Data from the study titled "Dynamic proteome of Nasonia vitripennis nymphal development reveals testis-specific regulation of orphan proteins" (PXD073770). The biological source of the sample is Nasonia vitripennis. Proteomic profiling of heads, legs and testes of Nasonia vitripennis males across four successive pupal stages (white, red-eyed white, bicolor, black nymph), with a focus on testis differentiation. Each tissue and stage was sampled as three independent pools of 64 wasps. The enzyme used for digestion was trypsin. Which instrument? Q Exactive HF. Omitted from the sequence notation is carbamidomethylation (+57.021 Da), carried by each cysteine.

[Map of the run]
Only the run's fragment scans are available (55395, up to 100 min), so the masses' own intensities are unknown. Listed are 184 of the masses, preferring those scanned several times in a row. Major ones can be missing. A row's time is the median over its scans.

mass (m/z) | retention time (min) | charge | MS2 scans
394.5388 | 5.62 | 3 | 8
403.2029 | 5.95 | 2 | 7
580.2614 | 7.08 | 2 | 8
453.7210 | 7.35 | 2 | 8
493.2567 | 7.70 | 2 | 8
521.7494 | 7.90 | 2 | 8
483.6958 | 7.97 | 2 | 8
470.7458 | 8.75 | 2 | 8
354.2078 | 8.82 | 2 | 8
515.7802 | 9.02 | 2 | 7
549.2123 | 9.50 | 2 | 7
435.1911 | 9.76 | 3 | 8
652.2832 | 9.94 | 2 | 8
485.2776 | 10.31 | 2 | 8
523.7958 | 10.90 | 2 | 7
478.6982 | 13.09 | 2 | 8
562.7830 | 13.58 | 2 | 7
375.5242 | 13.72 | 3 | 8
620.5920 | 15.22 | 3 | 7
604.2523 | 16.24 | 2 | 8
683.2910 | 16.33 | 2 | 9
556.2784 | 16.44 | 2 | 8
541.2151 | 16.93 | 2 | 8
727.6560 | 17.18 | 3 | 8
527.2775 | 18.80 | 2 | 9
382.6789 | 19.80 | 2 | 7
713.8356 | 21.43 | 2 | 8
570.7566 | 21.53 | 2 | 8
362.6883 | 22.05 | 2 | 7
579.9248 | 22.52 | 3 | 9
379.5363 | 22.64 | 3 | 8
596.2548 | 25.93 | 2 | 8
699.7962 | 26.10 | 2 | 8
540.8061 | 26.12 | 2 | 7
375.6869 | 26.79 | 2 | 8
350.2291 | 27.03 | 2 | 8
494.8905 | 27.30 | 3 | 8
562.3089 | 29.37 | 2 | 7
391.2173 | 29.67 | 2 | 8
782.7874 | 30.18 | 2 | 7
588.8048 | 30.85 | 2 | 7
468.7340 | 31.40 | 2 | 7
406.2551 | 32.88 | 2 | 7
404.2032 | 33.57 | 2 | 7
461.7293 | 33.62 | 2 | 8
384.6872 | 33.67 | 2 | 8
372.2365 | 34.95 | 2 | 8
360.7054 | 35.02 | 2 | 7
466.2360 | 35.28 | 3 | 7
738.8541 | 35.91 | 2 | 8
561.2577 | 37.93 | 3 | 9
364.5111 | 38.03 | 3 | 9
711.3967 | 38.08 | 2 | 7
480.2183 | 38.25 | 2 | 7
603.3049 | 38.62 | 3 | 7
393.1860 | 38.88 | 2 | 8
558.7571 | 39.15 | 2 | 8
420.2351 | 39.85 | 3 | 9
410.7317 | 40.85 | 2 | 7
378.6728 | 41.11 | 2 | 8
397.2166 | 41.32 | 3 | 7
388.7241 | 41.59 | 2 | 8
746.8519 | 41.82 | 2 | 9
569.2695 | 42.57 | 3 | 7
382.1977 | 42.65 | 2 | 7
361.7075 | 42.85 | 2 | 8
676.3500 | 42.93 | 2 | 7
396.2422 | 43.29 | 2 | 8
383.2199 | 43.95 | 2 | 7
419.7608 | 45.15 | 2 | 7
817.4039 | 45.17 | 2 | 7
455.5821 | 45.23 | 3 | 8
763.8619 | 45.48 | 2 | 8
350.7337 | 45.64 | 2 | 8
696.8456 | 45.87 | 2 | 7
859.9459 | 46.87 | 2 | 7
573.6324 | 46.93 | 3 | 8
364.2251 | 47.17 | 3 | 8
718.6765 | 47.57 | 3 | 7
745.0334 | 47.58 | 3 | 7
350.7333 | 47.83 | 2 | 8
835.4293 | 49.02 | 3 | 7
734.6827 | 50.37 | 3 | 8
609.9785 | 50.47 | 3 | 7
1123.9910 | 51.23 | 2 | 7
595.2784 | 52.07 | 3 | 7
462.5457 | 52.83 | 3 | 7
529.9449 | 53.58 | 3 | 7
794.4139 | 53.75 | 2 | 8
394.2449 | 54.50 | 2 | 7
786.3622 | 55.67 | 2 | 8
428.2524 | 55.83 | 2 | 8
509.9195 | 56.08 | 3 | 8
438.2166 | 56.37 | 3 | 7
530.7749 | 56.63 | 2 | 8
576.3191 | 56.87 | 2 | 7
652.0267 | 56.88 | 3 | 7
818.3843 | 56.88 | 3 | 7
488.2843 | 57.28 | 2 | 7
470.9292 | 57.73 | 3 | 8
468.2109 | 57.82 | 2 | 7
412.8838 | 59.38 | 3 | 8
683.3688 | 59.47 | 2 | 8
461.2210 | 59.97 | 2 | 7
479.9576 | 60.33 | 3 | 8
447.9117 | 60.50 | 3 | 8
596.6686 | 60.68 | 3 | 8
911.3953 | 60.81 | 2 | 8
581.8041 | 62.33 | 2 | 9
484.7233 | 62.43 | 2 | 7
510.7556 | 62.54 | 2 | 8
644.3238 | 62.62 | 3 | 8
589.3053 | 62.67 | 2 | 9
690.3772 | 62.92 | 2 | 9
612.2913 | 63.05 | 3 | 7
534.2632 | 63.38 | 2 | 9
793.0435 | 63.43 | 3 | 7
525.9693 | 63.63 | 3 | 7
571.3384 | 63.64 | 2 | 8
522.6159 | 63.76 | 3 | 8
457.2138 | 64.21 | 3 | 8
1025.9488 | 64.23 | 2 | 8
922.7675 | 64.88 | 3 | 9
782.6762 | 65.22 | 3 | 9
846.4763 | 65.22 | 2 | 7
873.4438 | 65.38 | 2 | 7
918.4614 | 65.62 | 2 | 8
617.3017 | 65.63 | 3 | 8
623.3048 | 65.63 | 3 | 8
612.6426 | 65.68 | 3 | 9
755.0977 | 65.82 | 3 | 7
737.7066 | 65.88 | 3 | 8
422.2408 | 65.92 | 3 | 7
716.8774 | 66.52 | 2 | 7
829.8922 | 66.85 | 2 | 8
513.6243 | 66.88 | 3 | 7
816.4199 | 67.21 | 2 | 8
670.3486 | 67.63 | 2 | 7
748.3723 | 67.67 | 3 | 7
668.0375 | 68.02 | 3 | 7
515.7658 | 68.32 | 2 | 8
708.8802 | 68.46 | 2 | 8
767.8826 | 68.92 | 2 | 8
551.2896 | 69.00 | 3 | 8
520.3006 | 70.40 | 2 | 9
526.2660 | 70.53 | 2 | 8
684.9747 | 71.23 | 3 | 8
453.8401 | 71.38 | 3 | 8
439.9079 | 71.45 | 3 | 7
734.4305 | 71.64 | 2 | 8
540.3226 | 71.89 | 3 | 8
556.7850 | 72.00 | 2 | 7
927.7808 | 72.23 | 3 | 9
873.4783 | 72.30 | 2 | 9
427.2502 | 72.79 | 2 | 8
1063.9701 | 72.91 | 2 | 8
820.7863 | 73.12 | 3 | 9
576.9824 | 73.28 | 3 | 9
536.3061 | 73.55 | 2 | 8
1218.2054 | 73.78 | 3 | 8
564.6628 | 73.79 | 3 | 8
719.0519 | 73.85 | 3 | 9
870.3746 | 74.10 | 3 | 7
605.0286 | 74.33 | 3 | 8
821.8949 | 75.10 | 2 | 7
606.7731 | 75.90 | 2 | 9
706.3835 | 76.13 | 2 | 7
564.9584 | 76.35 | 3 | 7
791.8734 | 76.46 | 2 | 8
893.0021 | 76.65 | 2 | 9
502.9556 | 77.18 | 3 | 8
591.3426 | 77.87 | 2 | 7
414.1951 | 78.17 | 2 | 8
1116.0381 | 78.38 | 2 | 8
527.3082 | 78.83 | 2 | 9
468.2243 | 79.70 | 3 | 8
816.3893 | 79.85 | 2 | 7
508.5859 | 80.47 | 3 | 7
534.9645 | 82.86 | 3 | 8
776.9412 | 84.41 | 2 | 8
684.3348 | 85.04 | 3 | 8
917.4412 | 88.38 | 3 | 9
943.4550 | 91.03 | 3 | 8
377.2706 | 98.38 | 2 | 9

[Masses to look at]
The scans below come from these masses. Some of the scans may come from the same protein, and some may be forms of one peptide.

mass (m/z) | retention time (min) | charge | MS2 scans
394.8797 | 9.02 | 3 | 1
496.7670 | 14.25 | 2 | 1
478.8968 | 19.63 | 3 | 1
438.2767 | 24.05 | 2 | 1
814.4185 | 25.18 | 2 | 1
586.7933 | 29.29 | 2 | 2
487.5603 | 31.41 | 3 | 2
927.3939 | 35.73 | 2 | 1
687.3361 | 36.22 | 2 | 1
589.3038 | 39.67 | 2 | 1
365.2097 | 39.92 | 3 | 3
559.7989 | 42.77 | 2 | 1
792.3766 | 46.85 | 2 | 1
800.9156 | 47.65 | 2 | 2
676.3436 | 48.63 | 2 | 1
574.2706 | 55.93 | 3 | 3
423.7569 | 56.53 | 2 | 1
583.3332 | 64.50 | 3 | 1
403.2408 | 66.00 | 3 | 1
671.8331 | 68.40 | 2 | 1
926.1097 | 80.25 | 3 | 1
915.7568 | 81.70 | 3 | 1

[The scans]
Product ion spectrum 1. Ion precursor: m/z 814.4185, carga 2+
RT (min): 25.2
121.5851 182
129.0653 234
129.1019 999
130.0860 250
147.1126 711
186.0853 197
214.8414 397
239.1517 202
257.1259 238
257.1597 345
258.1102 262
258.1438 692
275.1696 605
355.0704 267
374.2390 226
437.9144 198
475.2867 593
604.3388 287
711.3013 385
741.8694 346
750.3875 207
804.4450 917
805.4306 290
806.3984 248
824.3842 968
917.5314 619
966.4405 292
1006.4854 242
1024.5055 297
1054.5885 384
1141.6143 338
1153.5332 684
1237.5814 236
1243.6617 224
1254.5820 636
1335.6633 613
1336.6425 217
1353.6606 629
First choice: GAQETSHITVETVQK
ID confidence: near certain, 99%
Protein: Calponin-homology (CH) domain-containing protein (A0A7M7LQ93)
What each peak is: 129.0653 [b2]; 129.1019 [y1-H2O]; 130.0860 [y1-NH3]; 147.1126 [y1]; 257.1259 [b3]; 257.1597 [y2-H2O]; 258.1102 [int(QE)]; 258.1438 [y2-NH3]; 275.1696 [y2]; 374.2390 [y3]; 475.2867 [y4]; 604.3388 [y5]; 711.3013 [b7]; 741.8694 [y13-NH3++]; 750.3875 [y13++]; 804.4450 [y7]; 824.3842 [b8]; 917.5314 [y8]; 1006.4854 [b10-H2O]; 1024.5055 [b10]; 1054.5885 [y9]; 1141.6143 [y10]; 1153.5332 [b11]; 1237.5814 [b12-NH3]; 1254.5820 [b12]; 1335.6633 [b13-H2O]; 1336.6425 [b13-NH3]; 1353.6606 [b13]

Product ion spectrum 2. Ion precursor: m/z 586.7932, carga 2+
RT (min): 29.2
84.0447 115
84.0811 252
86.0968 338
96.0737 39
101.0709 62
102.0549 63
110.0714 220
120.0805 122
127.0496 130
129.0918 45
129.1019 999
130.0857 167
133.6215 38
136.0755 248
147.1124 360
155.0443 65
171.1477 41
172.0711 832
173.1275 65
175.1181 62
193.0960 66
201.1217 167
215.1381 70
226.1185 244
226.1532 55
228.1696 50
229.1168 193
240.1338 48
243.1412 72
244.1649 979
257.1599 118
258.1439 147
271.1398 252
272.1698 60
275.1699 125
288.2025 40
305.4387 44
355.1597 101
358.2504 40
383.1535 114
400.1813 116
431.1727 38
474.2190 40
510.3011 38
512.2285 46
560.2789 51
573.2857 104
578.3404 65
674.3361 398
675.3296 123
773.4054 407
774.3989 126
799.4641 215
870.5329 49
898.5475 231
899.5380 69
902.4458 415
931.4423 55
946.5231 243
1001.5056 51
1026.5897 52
First choice: GNVEVTVDDPK
ID confidence: near certain, 99%
Protein: Calponin-homology (CH) domain-containing protein (A0A7M7LQ93)
What each peak is: 84.0447 [immonium E-H2O]; 84.0811 [immonium K-NH3]; 102.0549 [immonium E]; 129.1019 [y1-H2O]; 130.0857 [y1-NH3]; 147.1124 [y1]; 155.0443 [b2-NH3]; 172.0711 [b2]; 173.1275 [int(VT-CO)]; 201.1217 [int(VT)]; 226.1532 [y2-H2O]; 229.1168 [int(VE)]; 243.1412 [a3]; 244.1649 [y2]; 271.1398 [b3]; 383.1535 [b4-NH3]; 400.1813 [b4]; 431.1727 [int(TVDD)]; 474.2190 [y4]; 573.2857 [y5]; 674.3361 [y6]; 773.4054 [y7]; 902.4458 [y8]; 1001.5056 [y9]

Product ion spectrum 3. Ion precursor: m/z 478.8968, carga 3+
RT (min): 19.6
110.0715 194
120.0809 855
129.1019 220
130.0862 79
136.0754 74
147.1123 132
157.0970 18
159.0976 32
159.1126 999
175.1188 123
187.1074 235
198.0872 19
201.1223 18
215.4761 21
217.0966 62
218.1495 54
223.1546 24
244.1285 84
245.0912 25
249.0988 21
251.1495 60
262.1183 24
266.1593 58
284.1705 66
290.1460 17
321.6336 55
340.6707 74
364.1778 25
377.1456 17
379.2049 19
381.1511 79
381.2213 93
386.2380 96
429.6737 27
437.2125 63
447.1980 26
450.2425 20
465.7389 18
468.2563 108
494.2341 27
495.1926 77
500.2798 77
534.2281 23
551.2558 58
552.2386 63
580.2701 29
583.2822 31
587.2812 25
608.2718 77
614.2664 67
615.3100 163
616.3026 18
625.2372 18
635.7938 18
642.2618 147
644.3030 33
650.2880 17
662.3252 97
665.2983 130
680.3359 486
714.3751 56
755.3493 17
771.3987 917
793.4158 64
First choice: FNDQHIPDSPHK
ID confidence: near certain, 99%
Protein: Calponin-homology (CH) domain-containing protein (A0A7M7LQ93)
What each peak is: 110.0715 [immonium H]; 120.0809 [immonium F]; 129.1019 [y1-H2O]; 130.0862 [y1-NH3]; 147.1123 [y1]; 245.0912 [b2-NH3]; 262.1183 [b2]; 266.1593 [y2-H2O]; 284.1705 [y2]; 321.6336 [b5++]; 340.6707 [y6++]; 377.1456 [b3]; 379.2049 [int(QHI)]; 381.1511 [int(DQH)]; 381.2213 [y3]; 450.2425 [y4-H2O]; 465.7389 [y8++]; 468.2563 [y4]; 494.2341 [int(DQHI)]; 495.1926 [int(NDQH)]; 534.2281 [int(PDSPH)]; 583.2822 [y5]; 587.2812 [y10++]; 614.2664 [a5]; 625.2372 [b5-NH3]; 642.2618 [b5]; 644.3030 [y11++]; 662.3252 [y6-H2O]; 680.3359 [y6]; 755.3493 [b6]; 793.4158 [y7]
Probably mixed in: SVGVDNPAAK, 2+, precursor 479.25. Ions: 187.1074 [b2]; 218.1495 [y2]; 244.1285 [b3]; 386.2380 [y4]; 500.2798 [y5]; 615.3100 [y6]; 714.3751 [y7]; 771.3987 [y8]

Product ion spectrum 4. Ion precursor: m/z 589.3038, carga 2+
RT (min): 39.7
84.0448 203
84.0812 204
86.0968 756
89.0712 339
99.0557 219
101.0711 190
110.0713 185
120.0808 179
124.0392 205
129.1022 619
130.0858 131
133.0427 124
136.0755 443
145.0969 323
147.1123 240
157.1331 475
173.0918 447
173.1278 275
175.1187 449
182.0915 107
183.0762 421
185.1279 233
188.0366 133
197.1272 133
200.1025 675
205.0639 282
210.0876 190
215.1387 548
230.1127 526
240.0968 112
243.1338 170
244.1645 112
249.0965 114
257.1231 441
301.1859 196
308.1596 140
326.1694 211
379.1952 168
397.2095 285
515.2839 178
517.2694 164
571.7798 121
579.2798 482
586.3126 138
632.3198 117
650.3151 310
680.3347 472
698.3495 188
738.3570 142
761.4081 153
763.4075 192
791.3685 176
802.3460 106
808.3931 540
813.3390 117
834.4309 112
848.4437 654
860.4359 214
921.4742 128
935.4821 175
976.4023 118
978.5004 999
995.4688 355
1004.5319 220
First choice: AQGLQYNLDR
ID confidence: near certain, 99%
Protein: long-chain-fatty-acid--CoA ligase (100122465, A0A7M7H974)
What each peak is: 84.0448 [immonium Q-NH3]; 86.0968 [immonium L/I]; 101.0711 [immonium Q]; 136.0755 [immonium Y]; 175.1187 [y1]; 182.0915 [b2-H2O]; 183.0762 [b2-NH3]; 200.1025 [b2]; 240.0968 [b3-NH3]; 257.1231 [b3]; 517.2694 [y4]; 680.3347 [y5]; 791.3685 [y6-NH3]; 808.3931 [y6]; 921.4742 [y7]; 978.5004 [y8]
Probably mixed in: TAGVSTTDLVGR, 2+, precursor 588.81. Ions: 173.0918 [b2]; 230.1127 [b3]; 761.4081 [y7]; 848.4437 [y8]; 1004.5319 [y10]

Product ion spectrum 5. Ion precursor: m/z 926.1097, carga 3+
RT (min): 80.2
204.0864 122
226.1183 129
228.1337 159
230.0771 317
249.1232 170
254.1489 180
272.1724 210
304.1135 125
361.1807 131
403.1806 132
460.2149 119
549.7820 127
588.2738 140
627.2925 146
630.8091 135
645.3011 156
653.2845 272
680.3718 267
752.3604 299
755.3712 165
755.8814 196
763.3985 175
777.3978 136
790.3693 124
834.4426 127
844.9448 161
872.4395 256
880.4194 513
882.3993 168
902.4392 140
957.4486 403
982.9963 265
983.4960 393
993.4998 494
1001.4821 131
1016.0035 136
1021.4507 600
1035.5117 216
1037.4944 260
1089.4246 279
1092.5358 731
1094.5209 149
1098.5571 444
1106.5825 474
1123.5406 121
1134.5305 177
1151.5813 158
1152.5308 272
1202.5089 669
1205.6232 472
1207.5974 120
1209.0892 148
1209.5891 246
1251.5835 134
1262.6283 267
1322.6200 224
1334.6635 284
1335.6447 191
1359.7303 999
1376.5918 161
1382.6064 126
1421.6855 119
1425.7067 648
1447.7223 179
First choice: DNEDGTLNISYKPTEPGYYIMNLK selected as M+1
ID confidence: very likely, 85%
Protein: Calponin-homology (CH) domain-containing protein (A0A7M7LQ93)
What each peak is: 230.0771 [b2]; 549.7820 [y9++]; 777.3978 [y13++]; 902.4392 [y15++]; 1016.0035 [y17++]; 1098.5571 [y9]; 1151.5813 [y20++]; 1209.0892 [y21++]; 1209.5891 [y10-H2O]; 1425.7067 [y12]

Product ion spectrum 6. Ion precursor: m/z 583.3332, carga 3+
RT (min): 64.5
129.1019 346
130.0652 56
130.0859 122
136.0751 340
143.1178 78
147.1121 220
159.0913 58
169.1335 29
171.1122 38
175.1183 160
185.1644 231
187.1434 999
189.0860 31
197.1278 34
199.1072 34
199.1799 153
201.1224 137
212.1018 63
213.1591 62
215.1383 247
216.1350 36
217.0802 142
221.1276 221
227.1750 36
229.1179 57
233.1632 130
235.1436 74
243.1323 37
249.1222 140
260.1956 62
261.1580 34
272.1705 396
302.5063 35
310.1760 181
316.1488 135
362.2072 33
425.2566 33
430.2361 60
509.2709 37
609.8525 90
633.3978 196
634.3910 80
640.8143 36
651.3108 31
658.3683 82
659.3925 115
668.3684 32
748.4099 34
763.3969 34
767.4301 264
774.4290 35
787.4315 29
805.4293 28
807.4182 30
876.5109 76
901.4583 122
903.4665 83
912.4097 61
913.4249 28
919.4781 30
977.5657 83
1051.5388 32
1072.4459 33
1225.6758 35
First choice: TLSEVLQTKDPLIYK
ID confidence: near certain, 99%
Protein: long-chain-fatty-acid--CoA ligase (100122465, A0A7M7H974)
What each peak is: 129.1019 [y1-H2O]; 130.0859 [y1-NH3]; 136.0751 [immonium Y]; 147.1121 [y1]; 185.1644 [int(VL-CO)]; 187.1434 [a2]; 189.0860 [int(SE-CO)]; 197.1278 [b2-H2O]; 199.1799 [int(LI-CO)]; 201.1224 [int(LS)]; 213.1591 [int(VL)]; 215.1383 [b2]; 217.0802 [int(SE)]; 227.1750 [int(LI)]; 229.1179 [int(EV)]; 310.1760 [y2]; 316.1488 [int(SEV)]; 609.8525 [y10++]; 633.3978 [y5]; 659.3925 [y11++]; 748.4099 [y6]; 767.4301 [y13++]; 876.5109 [y7]; 977.5657 [y8]

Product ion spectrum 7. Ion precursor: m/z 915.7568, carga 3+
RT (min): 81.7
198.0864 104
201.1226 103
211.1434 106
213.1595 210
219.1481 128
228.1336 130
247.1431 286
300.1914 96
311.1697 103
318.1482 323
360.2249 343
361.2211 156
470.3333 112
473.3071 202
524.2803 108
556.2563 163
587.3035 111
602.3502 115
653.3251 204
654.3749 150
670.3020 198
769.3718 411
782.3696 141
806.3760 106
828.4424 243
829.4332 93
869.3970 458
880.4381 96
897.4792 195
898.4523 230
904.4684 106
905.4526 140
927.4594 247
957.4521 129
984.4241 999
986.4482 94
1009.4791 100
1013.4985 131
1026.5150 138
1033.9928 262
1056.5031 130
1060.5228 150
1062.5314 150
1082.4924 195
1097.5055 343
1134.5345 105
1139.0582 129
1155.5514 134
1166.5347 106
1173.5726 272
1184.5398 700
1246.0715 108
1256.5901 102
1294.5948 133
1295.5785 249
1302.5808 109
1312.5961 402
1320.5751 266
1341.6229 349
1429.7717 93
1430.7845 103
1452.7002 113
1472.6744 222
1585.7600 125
First choice: IVSPSGIEDDCFIQSIDSEEYSVR
ID confidence: near certain, 99%
Protein: Calponin-homology (CH) domain-containing protein (A0A7M7LQ93)
What each peak is: 201.1226 [int(SI)]; 213.1595 [b2]; 300.1914 [b3]; 361.2211 [y3]; 524.2803 [y4]; 653.3251 [y5]; 654.3749 [b7]; 782.3696 [y6]; 869.3970 [y7]; 880.4381 [b9-H2O]; 898.4523 [b9]; 984.4241 [y8]; 1097.5055 [y9]; 1166.5347 [y10-H2O]; 1184.5398 [y10]; 1294.5948 [y11-H2O]; 1295.5785 [y11-NH3]; 1302.5808 [b12-H2O]; 1312.5961 [y11]; 1320.5751 [b12]

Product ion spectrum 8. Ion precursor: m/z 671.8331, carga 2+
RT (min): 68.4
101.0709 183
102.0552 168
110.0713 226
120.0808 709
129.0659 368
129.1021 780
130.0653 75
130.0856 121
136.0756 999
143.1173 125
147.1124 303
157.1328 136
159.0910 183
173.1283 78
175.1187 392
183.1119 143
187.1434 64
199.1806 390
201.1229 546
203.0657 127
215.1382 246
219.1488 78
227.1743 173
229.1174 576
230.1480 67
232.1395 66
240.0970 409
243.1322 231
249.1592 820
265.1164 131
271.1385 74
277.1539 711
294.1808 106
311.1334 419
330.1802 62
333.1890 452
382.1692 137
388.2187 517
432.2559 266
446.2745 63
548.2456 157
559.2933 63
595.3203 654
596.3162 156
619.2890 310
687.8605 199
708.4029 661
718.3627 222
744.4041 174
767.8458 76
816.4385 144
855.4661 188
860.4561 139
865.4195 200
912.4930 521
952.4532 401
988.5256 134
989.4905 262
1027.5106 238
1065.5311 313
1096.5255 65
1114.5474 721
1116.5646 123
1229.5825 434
First choice: IDSDGFLYVTGR
ID confidence: near certain, 99%
Protein: long-chain-fatty-acid--CoA ligase (100122465, A0A7M7H974)
What each peak is: 120.0808 [immonium F]; 136.0756 [immonium Y]; 175.1187 [y1]; 201.1229 [a2]; 203.0657 [int(DS)]; 229.1174 [b2]; 232.1395 [y2]; 249.1592 [int(LY-CO)]; 277.1539 [int(LY)]; 333.1890 [y3]; 432.2559 [y4]; 595.3203 [y5]; 708.4029 [y6]; 855.4661 [y7]; 912.4930 [y8]; 1027.5106 [y9]; 1096.5255 [y10-H2O]; 1114.5474 [y10]; 1229.5825 [y11]

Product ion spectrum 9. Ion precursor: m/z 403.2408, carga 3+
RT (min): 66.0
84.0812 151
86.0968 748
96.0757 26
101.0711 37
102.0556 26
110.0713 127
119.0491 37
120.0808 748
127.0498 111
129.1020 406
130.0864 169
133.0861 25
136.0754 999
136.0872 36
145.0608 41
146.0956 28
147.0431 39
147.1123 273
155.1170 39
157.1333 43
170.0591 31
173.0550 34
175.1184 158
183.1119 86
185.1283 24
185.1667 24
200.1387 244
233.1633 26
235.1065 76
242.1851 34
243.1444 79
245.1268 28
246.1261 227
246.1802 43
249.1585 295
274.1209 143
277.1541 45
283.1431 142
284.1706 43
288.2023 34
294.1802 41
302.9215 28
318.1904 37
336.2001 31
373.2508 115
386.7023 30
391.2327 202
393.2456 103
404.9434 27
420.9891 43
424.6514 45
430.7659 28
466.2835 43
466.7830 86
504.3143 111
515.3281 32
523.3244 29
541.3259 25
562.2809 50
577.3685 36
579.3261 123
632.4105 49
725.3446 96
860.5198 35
First choice: YIADLKLPFK
ID confidence: near certain, 99%
Protein: Phosphomannomutase (100121864, A0A7M7G6T3)
What each peak is: 84.0812 [immonium K-NH3]; 86.0968 [immonium L/I]; 120.0808 [immonium F]; 129.1020 [y1-H2O]; 130.0864 [y1-NH3]; 136.0754 [immonium Y]; 147.1123 [y1]; 157.1333 [int(IA-CO)]; 185.1283 [int(IA)]; 242.1851 [int(LK)]; 245.1268 [int(PF)]; 249.1585 [a2]; 277.1541 [b2]; 294.1802 [y2]; 373.2508 [y6++]; 391.2327 [y3]; 430.7659 [y7++]; 466.2835 [y8++]; 504.3143 [y4]; 632.4105 [y5]; 860.5198 [y7]

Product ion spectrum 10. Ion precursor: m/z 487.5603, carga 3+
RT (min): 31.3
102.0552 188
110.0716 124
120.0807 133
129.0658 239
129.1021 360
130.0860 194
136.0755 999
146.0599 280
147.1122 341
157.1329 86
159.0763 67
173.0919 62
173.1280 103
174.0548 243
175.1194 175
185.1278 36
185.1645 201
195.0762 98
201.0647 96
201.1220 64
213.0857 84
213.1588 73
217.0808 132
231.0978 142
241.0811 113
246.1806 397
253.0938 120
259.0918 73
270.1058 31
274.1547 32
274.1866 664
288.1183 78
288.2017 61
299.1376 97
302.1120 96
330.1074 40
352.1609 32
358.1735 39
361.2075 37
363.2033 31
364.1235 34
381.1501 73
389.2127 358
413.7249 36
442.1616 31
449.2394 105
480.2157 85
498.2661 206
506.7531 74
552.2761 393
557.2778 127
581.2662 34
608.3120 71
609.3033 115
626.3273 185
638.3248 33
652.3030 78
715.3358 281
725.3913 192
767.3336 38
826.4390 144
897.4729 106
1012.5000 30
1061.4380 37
First choice: TNTPTHFNVNCR
ID confidence: long shot, 35%
Protein: Calponin-homology (CH) domain-containing protein (A0A7M7LQ93), if the peptide is right
What each peak is: 110.0716 [immonium H]; 120.0807 [immonium F]; 175.1194 [y1]; 299.1376 [b3-H2O]; 506.7531 [b9++]; 652.3030 [b6]; 1012.5000 [b9]

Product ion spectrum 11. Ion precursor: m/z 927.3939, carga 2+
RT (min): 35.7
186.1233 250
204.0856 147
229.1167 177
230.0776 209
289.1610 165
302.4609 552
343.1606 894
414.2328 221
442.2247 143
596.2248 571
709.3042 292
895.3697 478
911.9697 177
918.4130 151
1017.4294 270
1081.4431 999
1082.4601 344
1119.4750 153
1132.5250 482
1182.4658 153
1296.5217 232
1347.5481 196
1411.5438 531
First choice: LDNVDNTGEGEICM[+15.9949]GGR selected as M+1
ID confidence: near certain, 99%
Protein: long-chain-fatty-acid--CoA ligase (100122465, A0A7M7H974)
What each peak is: 229.1167 [b2]; 230.0776 [int(DN)]; 289.1610 [y3]; 343.1606 [b3]; 414.2328 [a4]; 442.2247 [b4]; 596.2248 [y5]; 709.3042 [y6]; 895.3697 [y8]; 1017.4294 [y10-CH4SO]; 1081.4431 [y10]; 1182.4658 [y11]; 1296.5217 [y12]; 1347.5481 [y13-CH4SO]; 1411.5438 [y13]

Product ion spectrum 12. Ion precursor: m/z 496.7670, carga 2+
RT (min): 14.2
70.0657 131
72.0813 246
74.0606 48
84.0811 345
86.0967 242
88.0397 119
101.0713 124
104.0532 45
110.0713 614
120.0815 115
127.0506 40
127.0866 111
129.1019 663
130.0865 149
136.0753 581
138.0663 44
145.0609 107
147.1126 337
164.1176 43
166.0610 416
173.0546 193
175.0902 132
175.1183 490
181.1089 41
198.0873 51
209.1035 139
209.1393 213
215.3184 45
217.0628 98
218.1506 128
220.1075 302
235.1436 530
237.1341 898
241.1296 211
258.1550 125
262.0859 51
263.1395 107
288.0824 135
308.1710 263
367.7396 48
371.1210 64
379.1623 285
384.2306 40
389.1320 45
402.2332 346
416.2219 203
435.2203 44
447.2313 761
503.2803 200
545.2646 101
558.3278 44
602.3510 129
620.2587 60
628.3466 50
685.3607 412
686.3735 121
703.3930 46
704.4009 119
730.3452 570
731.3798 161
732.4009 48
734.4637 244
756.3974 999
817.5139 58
First choice: VHAGGPGLER
ID confidence: near certain, 99%
Protein: Calponin-homology (CH) domain-containing protein (A0A7M7LQ93)
What each peak is: 70.0657 [immonium P]; 72.0813 [immonium V]; 86.0967 [immonium L/I]; 110.0713 [immonium H]; 175.1183 [y1]; 209.1393 [a2]; 237.1341 [b2]; 308.1710 [b3]; 447.2313 [y9++]; 685.3607 [y7]; 756.3974 [y8]

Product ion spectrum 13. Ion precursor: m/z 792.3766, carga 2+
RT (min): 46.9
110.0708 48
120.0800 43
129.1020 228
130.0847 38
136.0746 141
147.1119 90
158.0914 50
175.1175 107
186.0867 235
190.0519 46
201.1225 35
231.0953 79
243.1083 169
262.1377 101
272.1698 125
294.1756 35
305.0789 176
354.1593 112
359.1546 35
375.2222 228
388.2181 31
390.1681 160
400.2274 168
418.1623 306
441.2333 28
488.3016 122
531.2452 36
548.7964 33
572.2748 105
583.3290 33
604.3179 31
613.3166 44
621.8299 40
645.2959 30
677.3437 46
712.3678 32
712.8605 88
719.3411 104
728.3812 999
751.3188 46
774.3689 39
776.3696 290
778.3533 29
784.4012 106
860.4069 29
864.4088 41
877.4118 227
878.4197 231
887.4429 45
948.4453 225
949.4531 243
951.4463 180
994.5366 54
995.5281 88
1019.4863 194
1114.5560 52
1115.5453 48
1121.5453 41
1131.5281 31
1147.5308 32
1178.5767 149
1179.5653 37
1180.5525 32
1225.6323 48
First choice: NAGYGGLSLSM[+15.9949]EGPSK
ID confidence: very likely, 90%
Protein: Calponin-homology (CH) domain-containing protein (A0A7M7LQ93)
What each peak is: 129.1020 [y1-H2O]; 130.0847 [y1-NH3]; 136.0746 [immonium Y]; 147.1119 [y1]; 158.0914 [a2]; 186.0867 [b2]; 243.1083 [b3]; 388.2181 [y4]; 751.3188 [y7]; 864.4088 [y8]; 887.4429 [y9-CH4SO]; 951.4463 [y9]; 1121.5453 [y11]; 1178.5767 [y12]
Probably mixed in: KVHFAGGSPLTEQAATGFGDQPR, 3+, precursor 791.06. Ions: 175.1175 [y1]; 272.1698 [y2]; 400.2274 [y3]; 572.2748 [y5]; 583.3290 [b5]; 719.3411 [y6]; 776.3696 [y7]; 877.4118 [y8]; 948.4453 [y9]; 994.5366 [b10]; 1019.4863 [y10]

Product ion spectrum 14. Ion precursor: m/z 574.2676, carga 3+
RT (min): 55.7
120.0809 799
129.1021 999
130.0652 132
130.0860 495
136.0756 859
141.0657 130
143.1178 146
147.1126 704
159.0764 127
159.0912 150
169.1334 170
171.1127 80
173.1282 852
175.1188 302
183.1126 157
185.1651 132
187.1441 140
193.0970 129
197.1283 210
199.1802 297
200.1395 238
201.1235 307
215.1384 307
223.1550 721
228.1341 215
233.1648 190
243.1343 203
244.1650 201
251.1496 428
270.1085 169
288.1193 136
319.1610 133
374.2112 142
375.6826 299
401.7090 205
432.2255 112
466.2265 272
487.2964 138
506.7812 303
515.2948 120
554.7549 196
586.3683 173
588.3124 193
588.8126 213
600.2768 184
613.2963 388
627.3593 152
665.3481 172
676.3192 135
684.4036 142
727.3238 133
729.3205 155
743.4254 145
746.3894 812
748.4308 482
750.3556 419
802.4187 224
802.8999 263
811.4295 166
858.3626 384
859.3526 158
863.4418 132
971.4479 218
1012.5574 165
First choice: HIEGYEEIHFFGDK
ID confidence: very likely, 90%
Protein: Phosphomannomutase (100121864, A0A7M7G6T3)
What each peak is: 120.0809 [immonium F]; 129.1021 [y1-H2O]; 130.0860 [y1-NH3]; 136.0756 [immonium Y]; 147.1126 [y1]; 223.1550 [a2]; 251.1496 [b2]; 319.1610 [y3]; 375.6826 [y6++]; 432.2255 [y7++]; 466.2265 [y4]; 554.7549 [b9++]; 600.2768 [b5]; 613.2963 [y5]; 727.3238 [y12-NH3++]; 729.3205 [b6]; 750.3556 [y6]; 858.3626 [b7]; 863.4418 [y7]; 971.4479 [b8]
Probably mixed in: DATLCVIAAGR, 2+, precursor 573.80. Ions: 175.1188 [y1]; 288.1193 [b3]; 374.2112 [y4]; 487.2964 [y5]; 586.3683 [y6]

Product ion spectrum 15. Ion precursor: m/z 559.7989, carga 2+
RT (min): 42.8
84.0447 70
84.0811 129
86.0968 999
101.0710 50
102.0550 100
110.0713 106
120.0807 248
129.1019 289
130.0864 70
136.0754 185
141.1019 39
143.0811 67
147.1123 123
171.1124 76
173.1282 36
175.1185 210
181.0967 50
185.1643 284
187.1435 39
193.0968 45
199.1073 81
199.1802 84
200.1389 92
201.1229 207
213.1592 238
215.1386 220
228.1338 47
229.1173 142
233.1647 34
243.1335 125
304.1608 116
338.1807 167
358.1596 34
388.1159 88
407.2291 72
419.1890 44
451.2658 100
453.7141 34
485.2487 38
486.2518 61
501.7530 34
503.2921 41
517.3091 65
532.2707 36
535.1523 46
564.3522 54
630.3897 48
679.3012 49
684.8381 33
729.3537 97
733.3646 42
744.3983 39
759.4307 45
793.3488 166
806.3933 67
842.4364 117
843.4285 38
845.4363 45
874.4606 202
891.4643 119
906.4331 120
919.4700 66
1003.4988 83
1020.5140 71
First choice: VLINM[+15.9949]IDER
ID confidence: near certain, 99%
Protein: Phosphomannomutase (100121864, A0A7M7G6T3)
What each peak is: 84.0447 [immonium E-H2O]; 86.0968 [immonium L/I]; 102.0550 [immonium E]; 175.1185 [y1]; 185.1643 [a2]; 213.1592 [b2]; 304.1608 [y2]; 358.1596 [int(IDE)]; 419.1890 [y3]; 501.7530 [y8-NH3++]; 532.2707 [y4]; 679.3012 [y5]; 729.3537 [y6-CH4SO]; 793.3488 [y6]; 842.4364 [y7-CH4SO]; 906.4331 [y7]

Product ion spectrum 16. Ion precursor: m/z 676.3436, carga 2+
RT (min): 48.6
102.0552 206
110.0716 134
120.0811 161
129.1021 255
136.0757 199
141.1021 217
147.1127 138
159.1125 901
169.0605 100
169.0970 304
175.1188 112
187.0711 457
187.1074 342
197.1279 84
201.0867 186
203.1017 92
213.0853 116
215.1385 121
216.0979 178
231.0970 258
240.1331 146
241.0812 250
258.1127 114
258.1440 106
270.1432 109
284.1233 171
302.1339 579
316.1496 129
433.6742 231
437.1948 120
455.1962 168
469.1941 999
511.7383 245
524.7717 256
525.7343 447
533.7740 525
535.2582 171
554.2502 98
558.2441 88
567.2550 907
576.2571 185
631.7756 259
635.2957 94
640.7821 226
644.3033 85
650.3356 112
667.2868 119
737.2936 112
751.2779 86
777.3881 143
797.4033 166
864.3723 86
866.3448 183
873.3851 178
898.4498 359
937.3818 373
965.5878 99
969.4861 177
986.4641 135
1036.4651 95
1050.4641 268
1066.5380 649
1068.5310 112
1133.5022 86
First choice: EGVPATFTVDSTK
ID confidence: near certain, 99%
Protein: Calponin-homology (CH) domain-containing protein (A0A7M7LQ93)
What each peak is: 102.0552 [a1]; 120.0811 [immonium F]; 129.1021 [y1-H2O]; 147.1127 [y1]; 169.0605 [b2-H2O]; 187.0711 [b2]; 258.1440 [a3]; 270.1432 [int(PAT)]; 284.1233 [int(VDS-H2O)]; 302.1339 [int(VDS)]; 316.1496 [int(TVD)]; 524.7717 [y10-H2O++]; 533.7740 [y10++]; 650.3356 [y6]; 797.4033 [y7]; 898.4498 [y8]; 969.4861 [y9]; 1066.5380 [y10]

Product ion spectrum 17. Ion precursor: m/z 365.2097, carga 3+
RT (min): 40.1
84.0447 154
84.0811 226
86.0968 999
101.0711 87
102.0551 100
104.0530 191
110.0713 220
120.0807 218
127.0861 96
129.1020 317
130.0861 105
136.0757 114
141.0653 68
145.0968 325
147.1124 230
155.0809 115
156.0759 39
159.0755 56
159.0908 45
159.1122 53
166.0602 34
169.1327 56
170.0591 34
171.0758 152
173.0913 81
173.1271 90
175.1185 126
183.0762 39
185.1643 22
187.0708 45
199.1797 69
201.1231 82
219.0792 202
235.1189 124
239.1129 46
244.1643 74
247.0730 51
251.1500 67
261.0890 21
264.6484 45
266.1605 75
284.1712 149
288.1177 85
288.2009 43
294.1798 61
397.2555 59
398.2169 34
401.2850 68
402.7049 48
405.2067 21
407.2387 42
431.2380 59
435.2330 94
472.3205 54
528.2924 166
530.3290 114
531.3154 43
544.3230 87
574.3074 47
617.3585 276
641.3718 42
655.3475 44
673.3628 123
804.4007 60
First choice: QAGPVLPHFK
ID confidence: near certain, 99%
Protein: Calponin-homology (CH) domain-containing protein (A0A7M7LQ93)
What each peak is: 84.0447 [immonium Q-NH3]; 84.0811 [immonium K-NH3]; 86.0968 [immonium L/I]; 101.0711 [a1]; 110.0713 [immonium H]; 120.0807 [immonium F]; 129.1020 [y1-H2O]; 130.0861 [y1-NH3]; 147.1124 [y1]; 183.0762 [b2-NH3]; 239.1129 [b3-H2O]; 264.6484 [y4++]; 294.1798 [y2]; 431.2380 [y3]; 435.2330 [b5-H2O]; 528.2924 [y4]; 544.3230 [int(PVLPH)]; 641.3718 [y5]

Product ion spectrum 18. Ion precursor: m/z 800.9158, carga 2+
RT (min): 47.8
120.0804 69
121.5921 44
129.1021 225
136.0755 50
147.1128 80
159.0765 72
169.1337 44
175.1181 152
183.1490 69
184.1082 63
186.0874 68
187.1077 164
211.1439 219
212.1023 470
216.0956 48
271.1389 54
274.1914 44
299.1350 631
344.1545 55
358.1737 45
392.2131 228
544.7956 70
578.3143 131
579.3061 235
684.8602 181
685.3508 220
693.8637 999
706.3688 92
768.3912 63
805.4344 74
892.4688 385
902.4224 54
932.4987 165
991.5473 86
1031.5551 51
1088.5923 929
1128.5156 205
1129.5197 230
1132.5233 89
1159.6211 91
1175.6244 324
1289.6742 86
First choice: DVPNSPVSVQSVSTGK
ID confidence: near certain, 99%
Protein: Calponin-homology (CH) domain-containing protein (A0A7M7LQ93)
What each peak is: 129.1021 [y1-H2O]; 147.1128 [y1]; 159.0765 [int(TG)]; 184.1082 [int(PN-CO)]; 187.1077 [a2]; 212.1023 [int(PN)]; 216.0956 [int(QS)]; 299.1350 [int(PNS)]; 392.2131 [y4]; 544.7956 [y11++]; 578.3143 [y6]; 579.3061 [y12-H2O++]; 684.8602 [y14-H2O++]; 685.3508 [y14-NH3++]; 693.8637 [y14++]; 706.3688 [y7]; 805.4344 [y8]; 892.4688 [y9]; 991.5473 [y10]; 1088.5923 [y11]; 1175.6244 [y12]; 1289.6742 [y13]

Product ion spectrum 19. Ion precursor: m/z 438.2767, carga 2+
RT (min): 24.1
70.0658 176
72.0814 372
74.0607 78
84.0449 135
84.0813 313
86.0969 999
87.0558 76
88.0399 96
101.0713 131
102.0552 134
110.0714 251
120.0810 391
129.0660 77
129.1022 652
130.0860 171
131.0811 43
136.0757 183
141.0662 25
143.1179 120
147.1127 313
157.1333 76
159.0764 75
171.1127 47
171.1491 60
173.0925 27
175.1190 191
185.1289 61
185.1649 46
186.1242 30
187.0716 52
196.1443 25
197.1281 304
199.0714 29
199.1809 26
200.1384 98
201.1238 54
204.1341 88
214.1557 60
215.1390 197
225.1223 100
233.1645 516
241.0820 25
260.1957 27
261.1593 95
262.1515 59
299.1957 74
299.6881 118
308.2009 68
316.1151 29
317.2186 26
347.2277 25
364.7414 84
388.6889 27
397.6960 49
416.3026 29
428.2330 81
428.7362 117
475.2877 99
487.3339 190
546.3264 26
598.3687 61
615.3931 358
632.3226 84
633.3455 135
First choice: FIQALKR
ID confidence: very likely, 95%
Protein: Phosphomannomutase (100121864, A0A7M7G6T3)
What each peak is: 84.0449 [immonium Q-NH3]; 84.0813 [immonium K-NH3]; 86.0969 [immonium L/I]; 101.0713 [immonium Q]; 120.0810 [immonium F]; 175.1190 [y1]; 233.1645 [a2]; 261.1593 [b2]; 299.6881 [y5-NH3++]; 308.2009 [y5++]; 364.7414 [y6++]; 416.3026 [y3]; 487.3339 [y4]; 598.3687 [y5-NH3]; 615.3931 [y5]

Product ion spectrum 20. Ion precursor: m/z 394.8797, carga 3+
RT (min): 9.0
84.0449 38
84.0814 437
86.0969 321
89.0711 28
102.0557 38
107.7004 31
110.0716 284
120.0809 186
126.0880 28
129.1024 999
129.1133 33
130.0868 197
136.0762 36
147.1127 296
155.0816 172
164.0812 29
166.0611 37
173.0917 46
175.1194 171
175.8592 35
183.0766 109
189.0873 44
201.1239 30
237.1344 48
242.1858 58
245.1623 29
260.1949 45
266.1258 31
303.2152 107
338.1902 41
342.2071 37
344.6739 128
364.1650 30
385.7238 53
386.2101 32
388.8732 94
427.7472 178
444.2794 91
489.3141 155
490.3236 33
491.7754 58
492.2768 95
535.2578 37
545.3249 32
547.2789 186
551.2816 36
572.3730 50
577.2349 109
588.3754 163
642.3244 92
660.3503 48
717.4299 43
First choice: EAGAHEVSVKR
ID confidence: near certain, 99%
Protein: Calponin-homology (CH) domain-containing protein (A0A7M7LQ93)
What each peak is: 84.0449 [immonium E-H2O]; 84.0814 [immonium K-NH3]; 102.0557 [a1]; 110.0716 [immonium H]; 129.1133 [immonium R]; 173.0917 [a2]; 175.1194 [y1]; 183.0766 [b2-H2O]; 245.1623 [y4++]; 266.1258 [int(GAH)]; 303.2152 [y2]; 388.8732 [p-H2O+++]; 427.7472 [y7++]; 489.3141 [y4]; 491.7754 [y9++]; 577.2349 [b6-H2O]; 588.3754 [y5]; 717.4299 [y6]

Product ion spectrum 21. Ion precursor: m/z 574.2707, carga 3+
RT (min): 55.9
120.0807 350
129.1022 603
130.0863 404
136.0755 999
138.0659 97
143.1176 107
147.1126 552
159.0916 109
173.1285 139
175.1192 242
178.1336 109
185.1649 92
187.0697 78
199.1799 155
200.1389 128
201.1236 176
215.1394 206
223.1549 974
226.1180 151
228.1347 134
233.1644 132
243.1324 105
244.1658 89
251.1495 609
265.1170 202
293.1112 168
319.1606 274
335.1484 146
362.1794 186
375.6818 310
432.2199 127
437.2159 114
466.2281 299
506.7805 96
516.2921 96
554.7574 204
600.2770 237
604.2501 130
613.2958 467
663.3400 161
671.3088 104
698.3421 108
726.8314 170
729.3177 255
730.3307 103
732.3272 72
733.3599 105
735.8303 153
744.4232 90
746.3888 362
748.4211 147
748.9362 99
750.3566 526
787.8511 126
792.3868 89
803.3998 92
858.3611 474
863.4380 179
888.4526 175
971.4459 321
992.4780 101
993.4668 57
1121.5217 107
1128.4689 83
The same precursor as scan 14 and at about the same time. Recurring here: scan 14's y1, y3, y4, y5, y6, y6++, y7 and y7++.
First choice: HIEGYEEIHFFGDK
ID confidence: near certain, 99%
Protein: Phosphomannomutase (100121864, A0A7M7G6T3)
What each peak is: 120.0807 [immonium F]; 129.1022 [y1-H2O]; 130.0863 [y1-NH3]; 136.0755 [immonium Y]; 147.1126 [y1]; 187.0697 [int(EG)]; 215.1394 [int(IE-CO)]; 223.1549 [a2]; 243.1324 [int(IE)]; 251.1495 [b2]; 265.1170 [int(YE-CO)]; 293.1112 [int(YE)]; 319.1606 [y3]; 362.1794 [b3-H2O]; 375.6818 [y6++]; 432.2199 [y7++]; 437.2159 [b4]; 466.2281 [y4]; 554.7574 [b9++]; 600.2770 [b5]; 613.2958 [y5]; 671.3088 [y11++]; 726.8314 [y12-H2O++]; 729.3177 [b6]; 730.3307 [b12++]; 735.8303 [y12++]; 750.3566 [y6]; 787.8511 [b13++]; 858.3611 [b7]; 863.4380 [y7]; 971.4459 [b8]; 992.4780 [y8]; 1121.5217 [y9]

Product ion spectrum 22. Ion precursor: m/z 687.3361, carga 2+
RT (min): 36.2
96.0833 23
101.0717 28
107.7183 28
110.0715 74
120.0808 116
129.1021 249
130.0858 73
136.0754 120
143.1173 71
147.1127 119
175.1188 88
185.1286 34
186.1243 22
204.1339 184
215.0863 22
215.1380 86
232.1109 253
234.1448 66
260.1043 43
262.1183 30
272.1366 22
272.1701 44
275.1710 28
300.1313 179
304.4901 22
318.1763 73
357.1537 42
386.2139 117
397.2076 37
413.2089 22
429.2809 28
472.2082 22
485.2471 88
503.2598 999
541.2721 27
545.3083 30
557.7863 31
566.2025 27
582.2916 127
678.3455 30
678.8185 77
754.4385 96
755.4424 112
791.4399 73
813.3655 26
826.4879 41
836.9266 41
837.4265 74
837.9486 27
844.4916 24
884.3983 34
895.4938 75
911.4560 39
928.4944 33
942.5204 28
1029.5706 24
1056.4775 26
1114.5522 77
First choice: CVGEHFVNLNGK
ID confidence: near certain, 99%
Protein: RRM domain-containing protein (A0A7M7QDZ7)
What each peak is: 110.0715 [immonium H]; 120.0808 [immonium F]; 129.1021 [y1-H2O]; 130.0858 [y1-NH3]; 147.1127 [y1]; 186.1243 [y2-H2O]; 204.1339 [y2]; 232.1109 [a2]; 260.1043 [b2]; 318.1763 [y3]; 472.2082 [b8++]; 545.3083 [y5]; 557.7863 [y10++]; 678.8185 [p-NH3++]; 791.4399 [y7]; 911.4560 [y8-NH3]; 928.4944 [y8]; 1056.4775 [b9]; 1114.5522 [y10]

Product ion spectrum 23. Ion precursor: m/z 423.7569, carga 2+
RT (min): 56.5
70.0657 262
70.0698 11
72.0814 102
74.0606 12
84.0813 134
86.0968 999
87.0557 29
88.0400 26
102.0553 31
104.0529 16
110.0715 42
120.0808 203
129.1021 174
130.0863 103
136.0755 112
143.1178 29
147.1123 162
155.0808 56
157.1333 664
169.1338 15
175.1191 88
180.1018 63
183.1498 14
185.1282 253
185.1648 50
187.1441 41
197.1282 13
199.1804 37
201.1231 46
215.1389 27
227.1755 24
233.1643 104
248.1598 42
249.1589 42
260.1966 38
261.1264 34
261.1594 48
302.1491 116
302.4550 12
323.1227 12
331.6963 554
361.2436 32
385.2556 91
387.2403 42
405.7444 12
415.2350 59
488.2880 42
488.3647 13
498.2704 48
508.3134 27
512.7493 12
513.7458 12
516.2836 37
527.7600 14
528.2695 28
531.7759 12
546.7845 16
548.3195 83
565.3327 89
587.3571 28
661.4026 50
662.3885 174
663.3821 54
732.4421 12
First choice: ALPGFLTK
ID confidence: near certain, 99%
Protein: long-chain-fatty-acid--CoA ligase (100122465, A0A7M7H974)
What each peak is: 70.0657 [immonium P]; 74.0606 [immonium T]; 84.0813 [immonium K-NH3]; 86.0968 [immonium L/I]; 120.0808 [immonium F]; 129.1021 [y1-H2O]; 130.0863 [y1-NH3]; 147.1123 [y1]; 155.0808 [int(PG)]; 157.1333 [a2]; 185.1282 [b2]; 187.1441 [int(LT-CO)]; 197.1282 [int(LT-H2O)]; 215.1389 [int(LT)]; 233.1643 [int(FL-CO)]; 248.1598 [y2]; 261.1594 [int(FL)]; 302.1491 [int(PGF)]; 331.6963 [y6++]; 361.2436 [y3]; 415.2350 [int(LPGF)]; 508.3134 [y4]; 516.2836 [int(PGFLT)]; 565.3327 [y5]; 662.3885 [y6]

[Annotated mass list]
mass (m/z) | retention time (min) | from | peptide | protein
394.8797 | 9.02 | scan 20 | EAGAHEVSVKR | Calponin-homology (CH) domain-containing protein (A0A7M7LQ93)
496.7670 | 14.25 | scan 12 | VHAGGPGLER | Calponin-homology (CH) domain-containing protein (A0A7M7LQ93)
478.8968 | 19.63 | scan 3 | FNDQHIPDSPHK | Calponin-homology (CH) domain-containing protein (A0A7M7LQ93)
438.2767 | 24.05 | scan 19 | FIQALKR | Phosphomannomutase (A0A7M7G6T3)
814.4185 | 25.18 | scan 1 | GAQETSHITVETVQK | Calponin-homology (CH) domain-containing protein (A0A7M7LQ93)
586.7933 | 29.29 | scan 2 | GNVEVTVDDPK | Calponin-homology (CH) domain-containing protein (A0A7M7LQ93)
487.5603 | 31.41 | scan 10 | TNTPTHFNVNCR (only a guess) | Calponin-homology (CH) domain-containing protein (A0A7M7LQ93), if the peptide is right
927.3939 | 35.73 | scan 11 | LDNVDNTGEGEICM[+15.9949]GGR selected as M+1 | long-chain-fatty-acid--CoA ligase (A0A7M7H974)
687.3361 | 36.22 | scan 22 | CVGEHFVNLNGK | RRM domain-containing protein (A0A7M7QDZ7)
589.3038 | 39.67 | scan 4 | AQGLQYNLDR | long-chain-fatty-acid--CoA ligase (A0A7M7H974)
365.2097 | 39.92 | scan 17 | QAGPVLPHFK | Calponin-homology (CH) domain-containing protein (A0A7M7LQ93)
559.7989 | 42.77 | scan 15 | VLINM[+15.9949]IDER | Phosphomannomutase (A0A7M7G6T3)
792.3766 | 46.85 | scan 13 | NAGYGGLSLSM[+15.9949]EGPSK | Calponin-homology (CH) domain-containing protein (A0A7M7LQ93)
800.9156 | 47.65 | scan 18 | DVPNSPVSVQSVSTGK | Calponin-homology (CH) domain-containing protein (A0A7M7LQ93)
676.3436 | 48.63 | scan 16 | EGVPATFTVDSTK | Calponin-homology (CH) domain-containing protein (A0A7M7LQ93)
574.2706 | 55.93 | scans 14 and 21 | HIEGYEEIHFFGDK | Phosphomannomutase (A0A7M7G6T3)
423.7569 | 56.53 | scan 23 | ALPGFLTK | long-chain-fatty-acid--CoA ligase (A0A7M7H974)
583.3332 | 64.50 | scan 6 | TLSEVLQTKDPLIYK | long-chain-fatty-acid--CoA ligase (A0A7M7H974)
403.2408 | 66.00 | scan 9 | YIADLKLPFK | Phosphomannomutase (A0A7M7G6T3)
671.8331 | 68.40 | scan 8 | IDSDGFLYVTGR | long-chain-fatty-acid--CoA ligase (A0A7M7H974)
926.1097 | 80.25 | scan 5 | DNEDGTLNISYKPTEPGYYIMNLK selected as M+1 | Calponin-homology (CH) domain-containing protein (A0A7M7LQ93)
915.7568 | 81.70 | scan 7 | IVSPSGIEDDCFIQSIDSEEYSVR | Calponin-homology (CH) domain-containing protein (A0A7M7LQ93)

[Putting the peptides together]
- Scans 1, 2, 3, 5, 7, 12, 13, 16, 17, 18 and 20: 11 peptides of Calponin-homology (CH) domain-containing protein (A0A7M7LQ93). These scans cover residues 310-320, 1066-1078, 1227-1242, 1612-1622, 1671-1686, 1693-1716, 1840-1849, 1910-1921, 1967-1990, 2121-2135 and 2141-2150 of its 2242 residues. Scan 10 may belong here too.
- Scans 4, 6, 8, 11 and 23: 5 peptides of long-chain-fatty-acid--CoA ligase (100122465, A0A7M7H974). These scans cover residues 400-409, 494-518, 549-560 and 640-654 of its 716 residues.
- Scans 9, 14, 15, 19 and 21: 4 peptides of Phosphomannomutase (100121864, A0A7M7G6T3). These scans cover residues 106-115, 157-163, 195-208 and 241-249 of its 262 residues.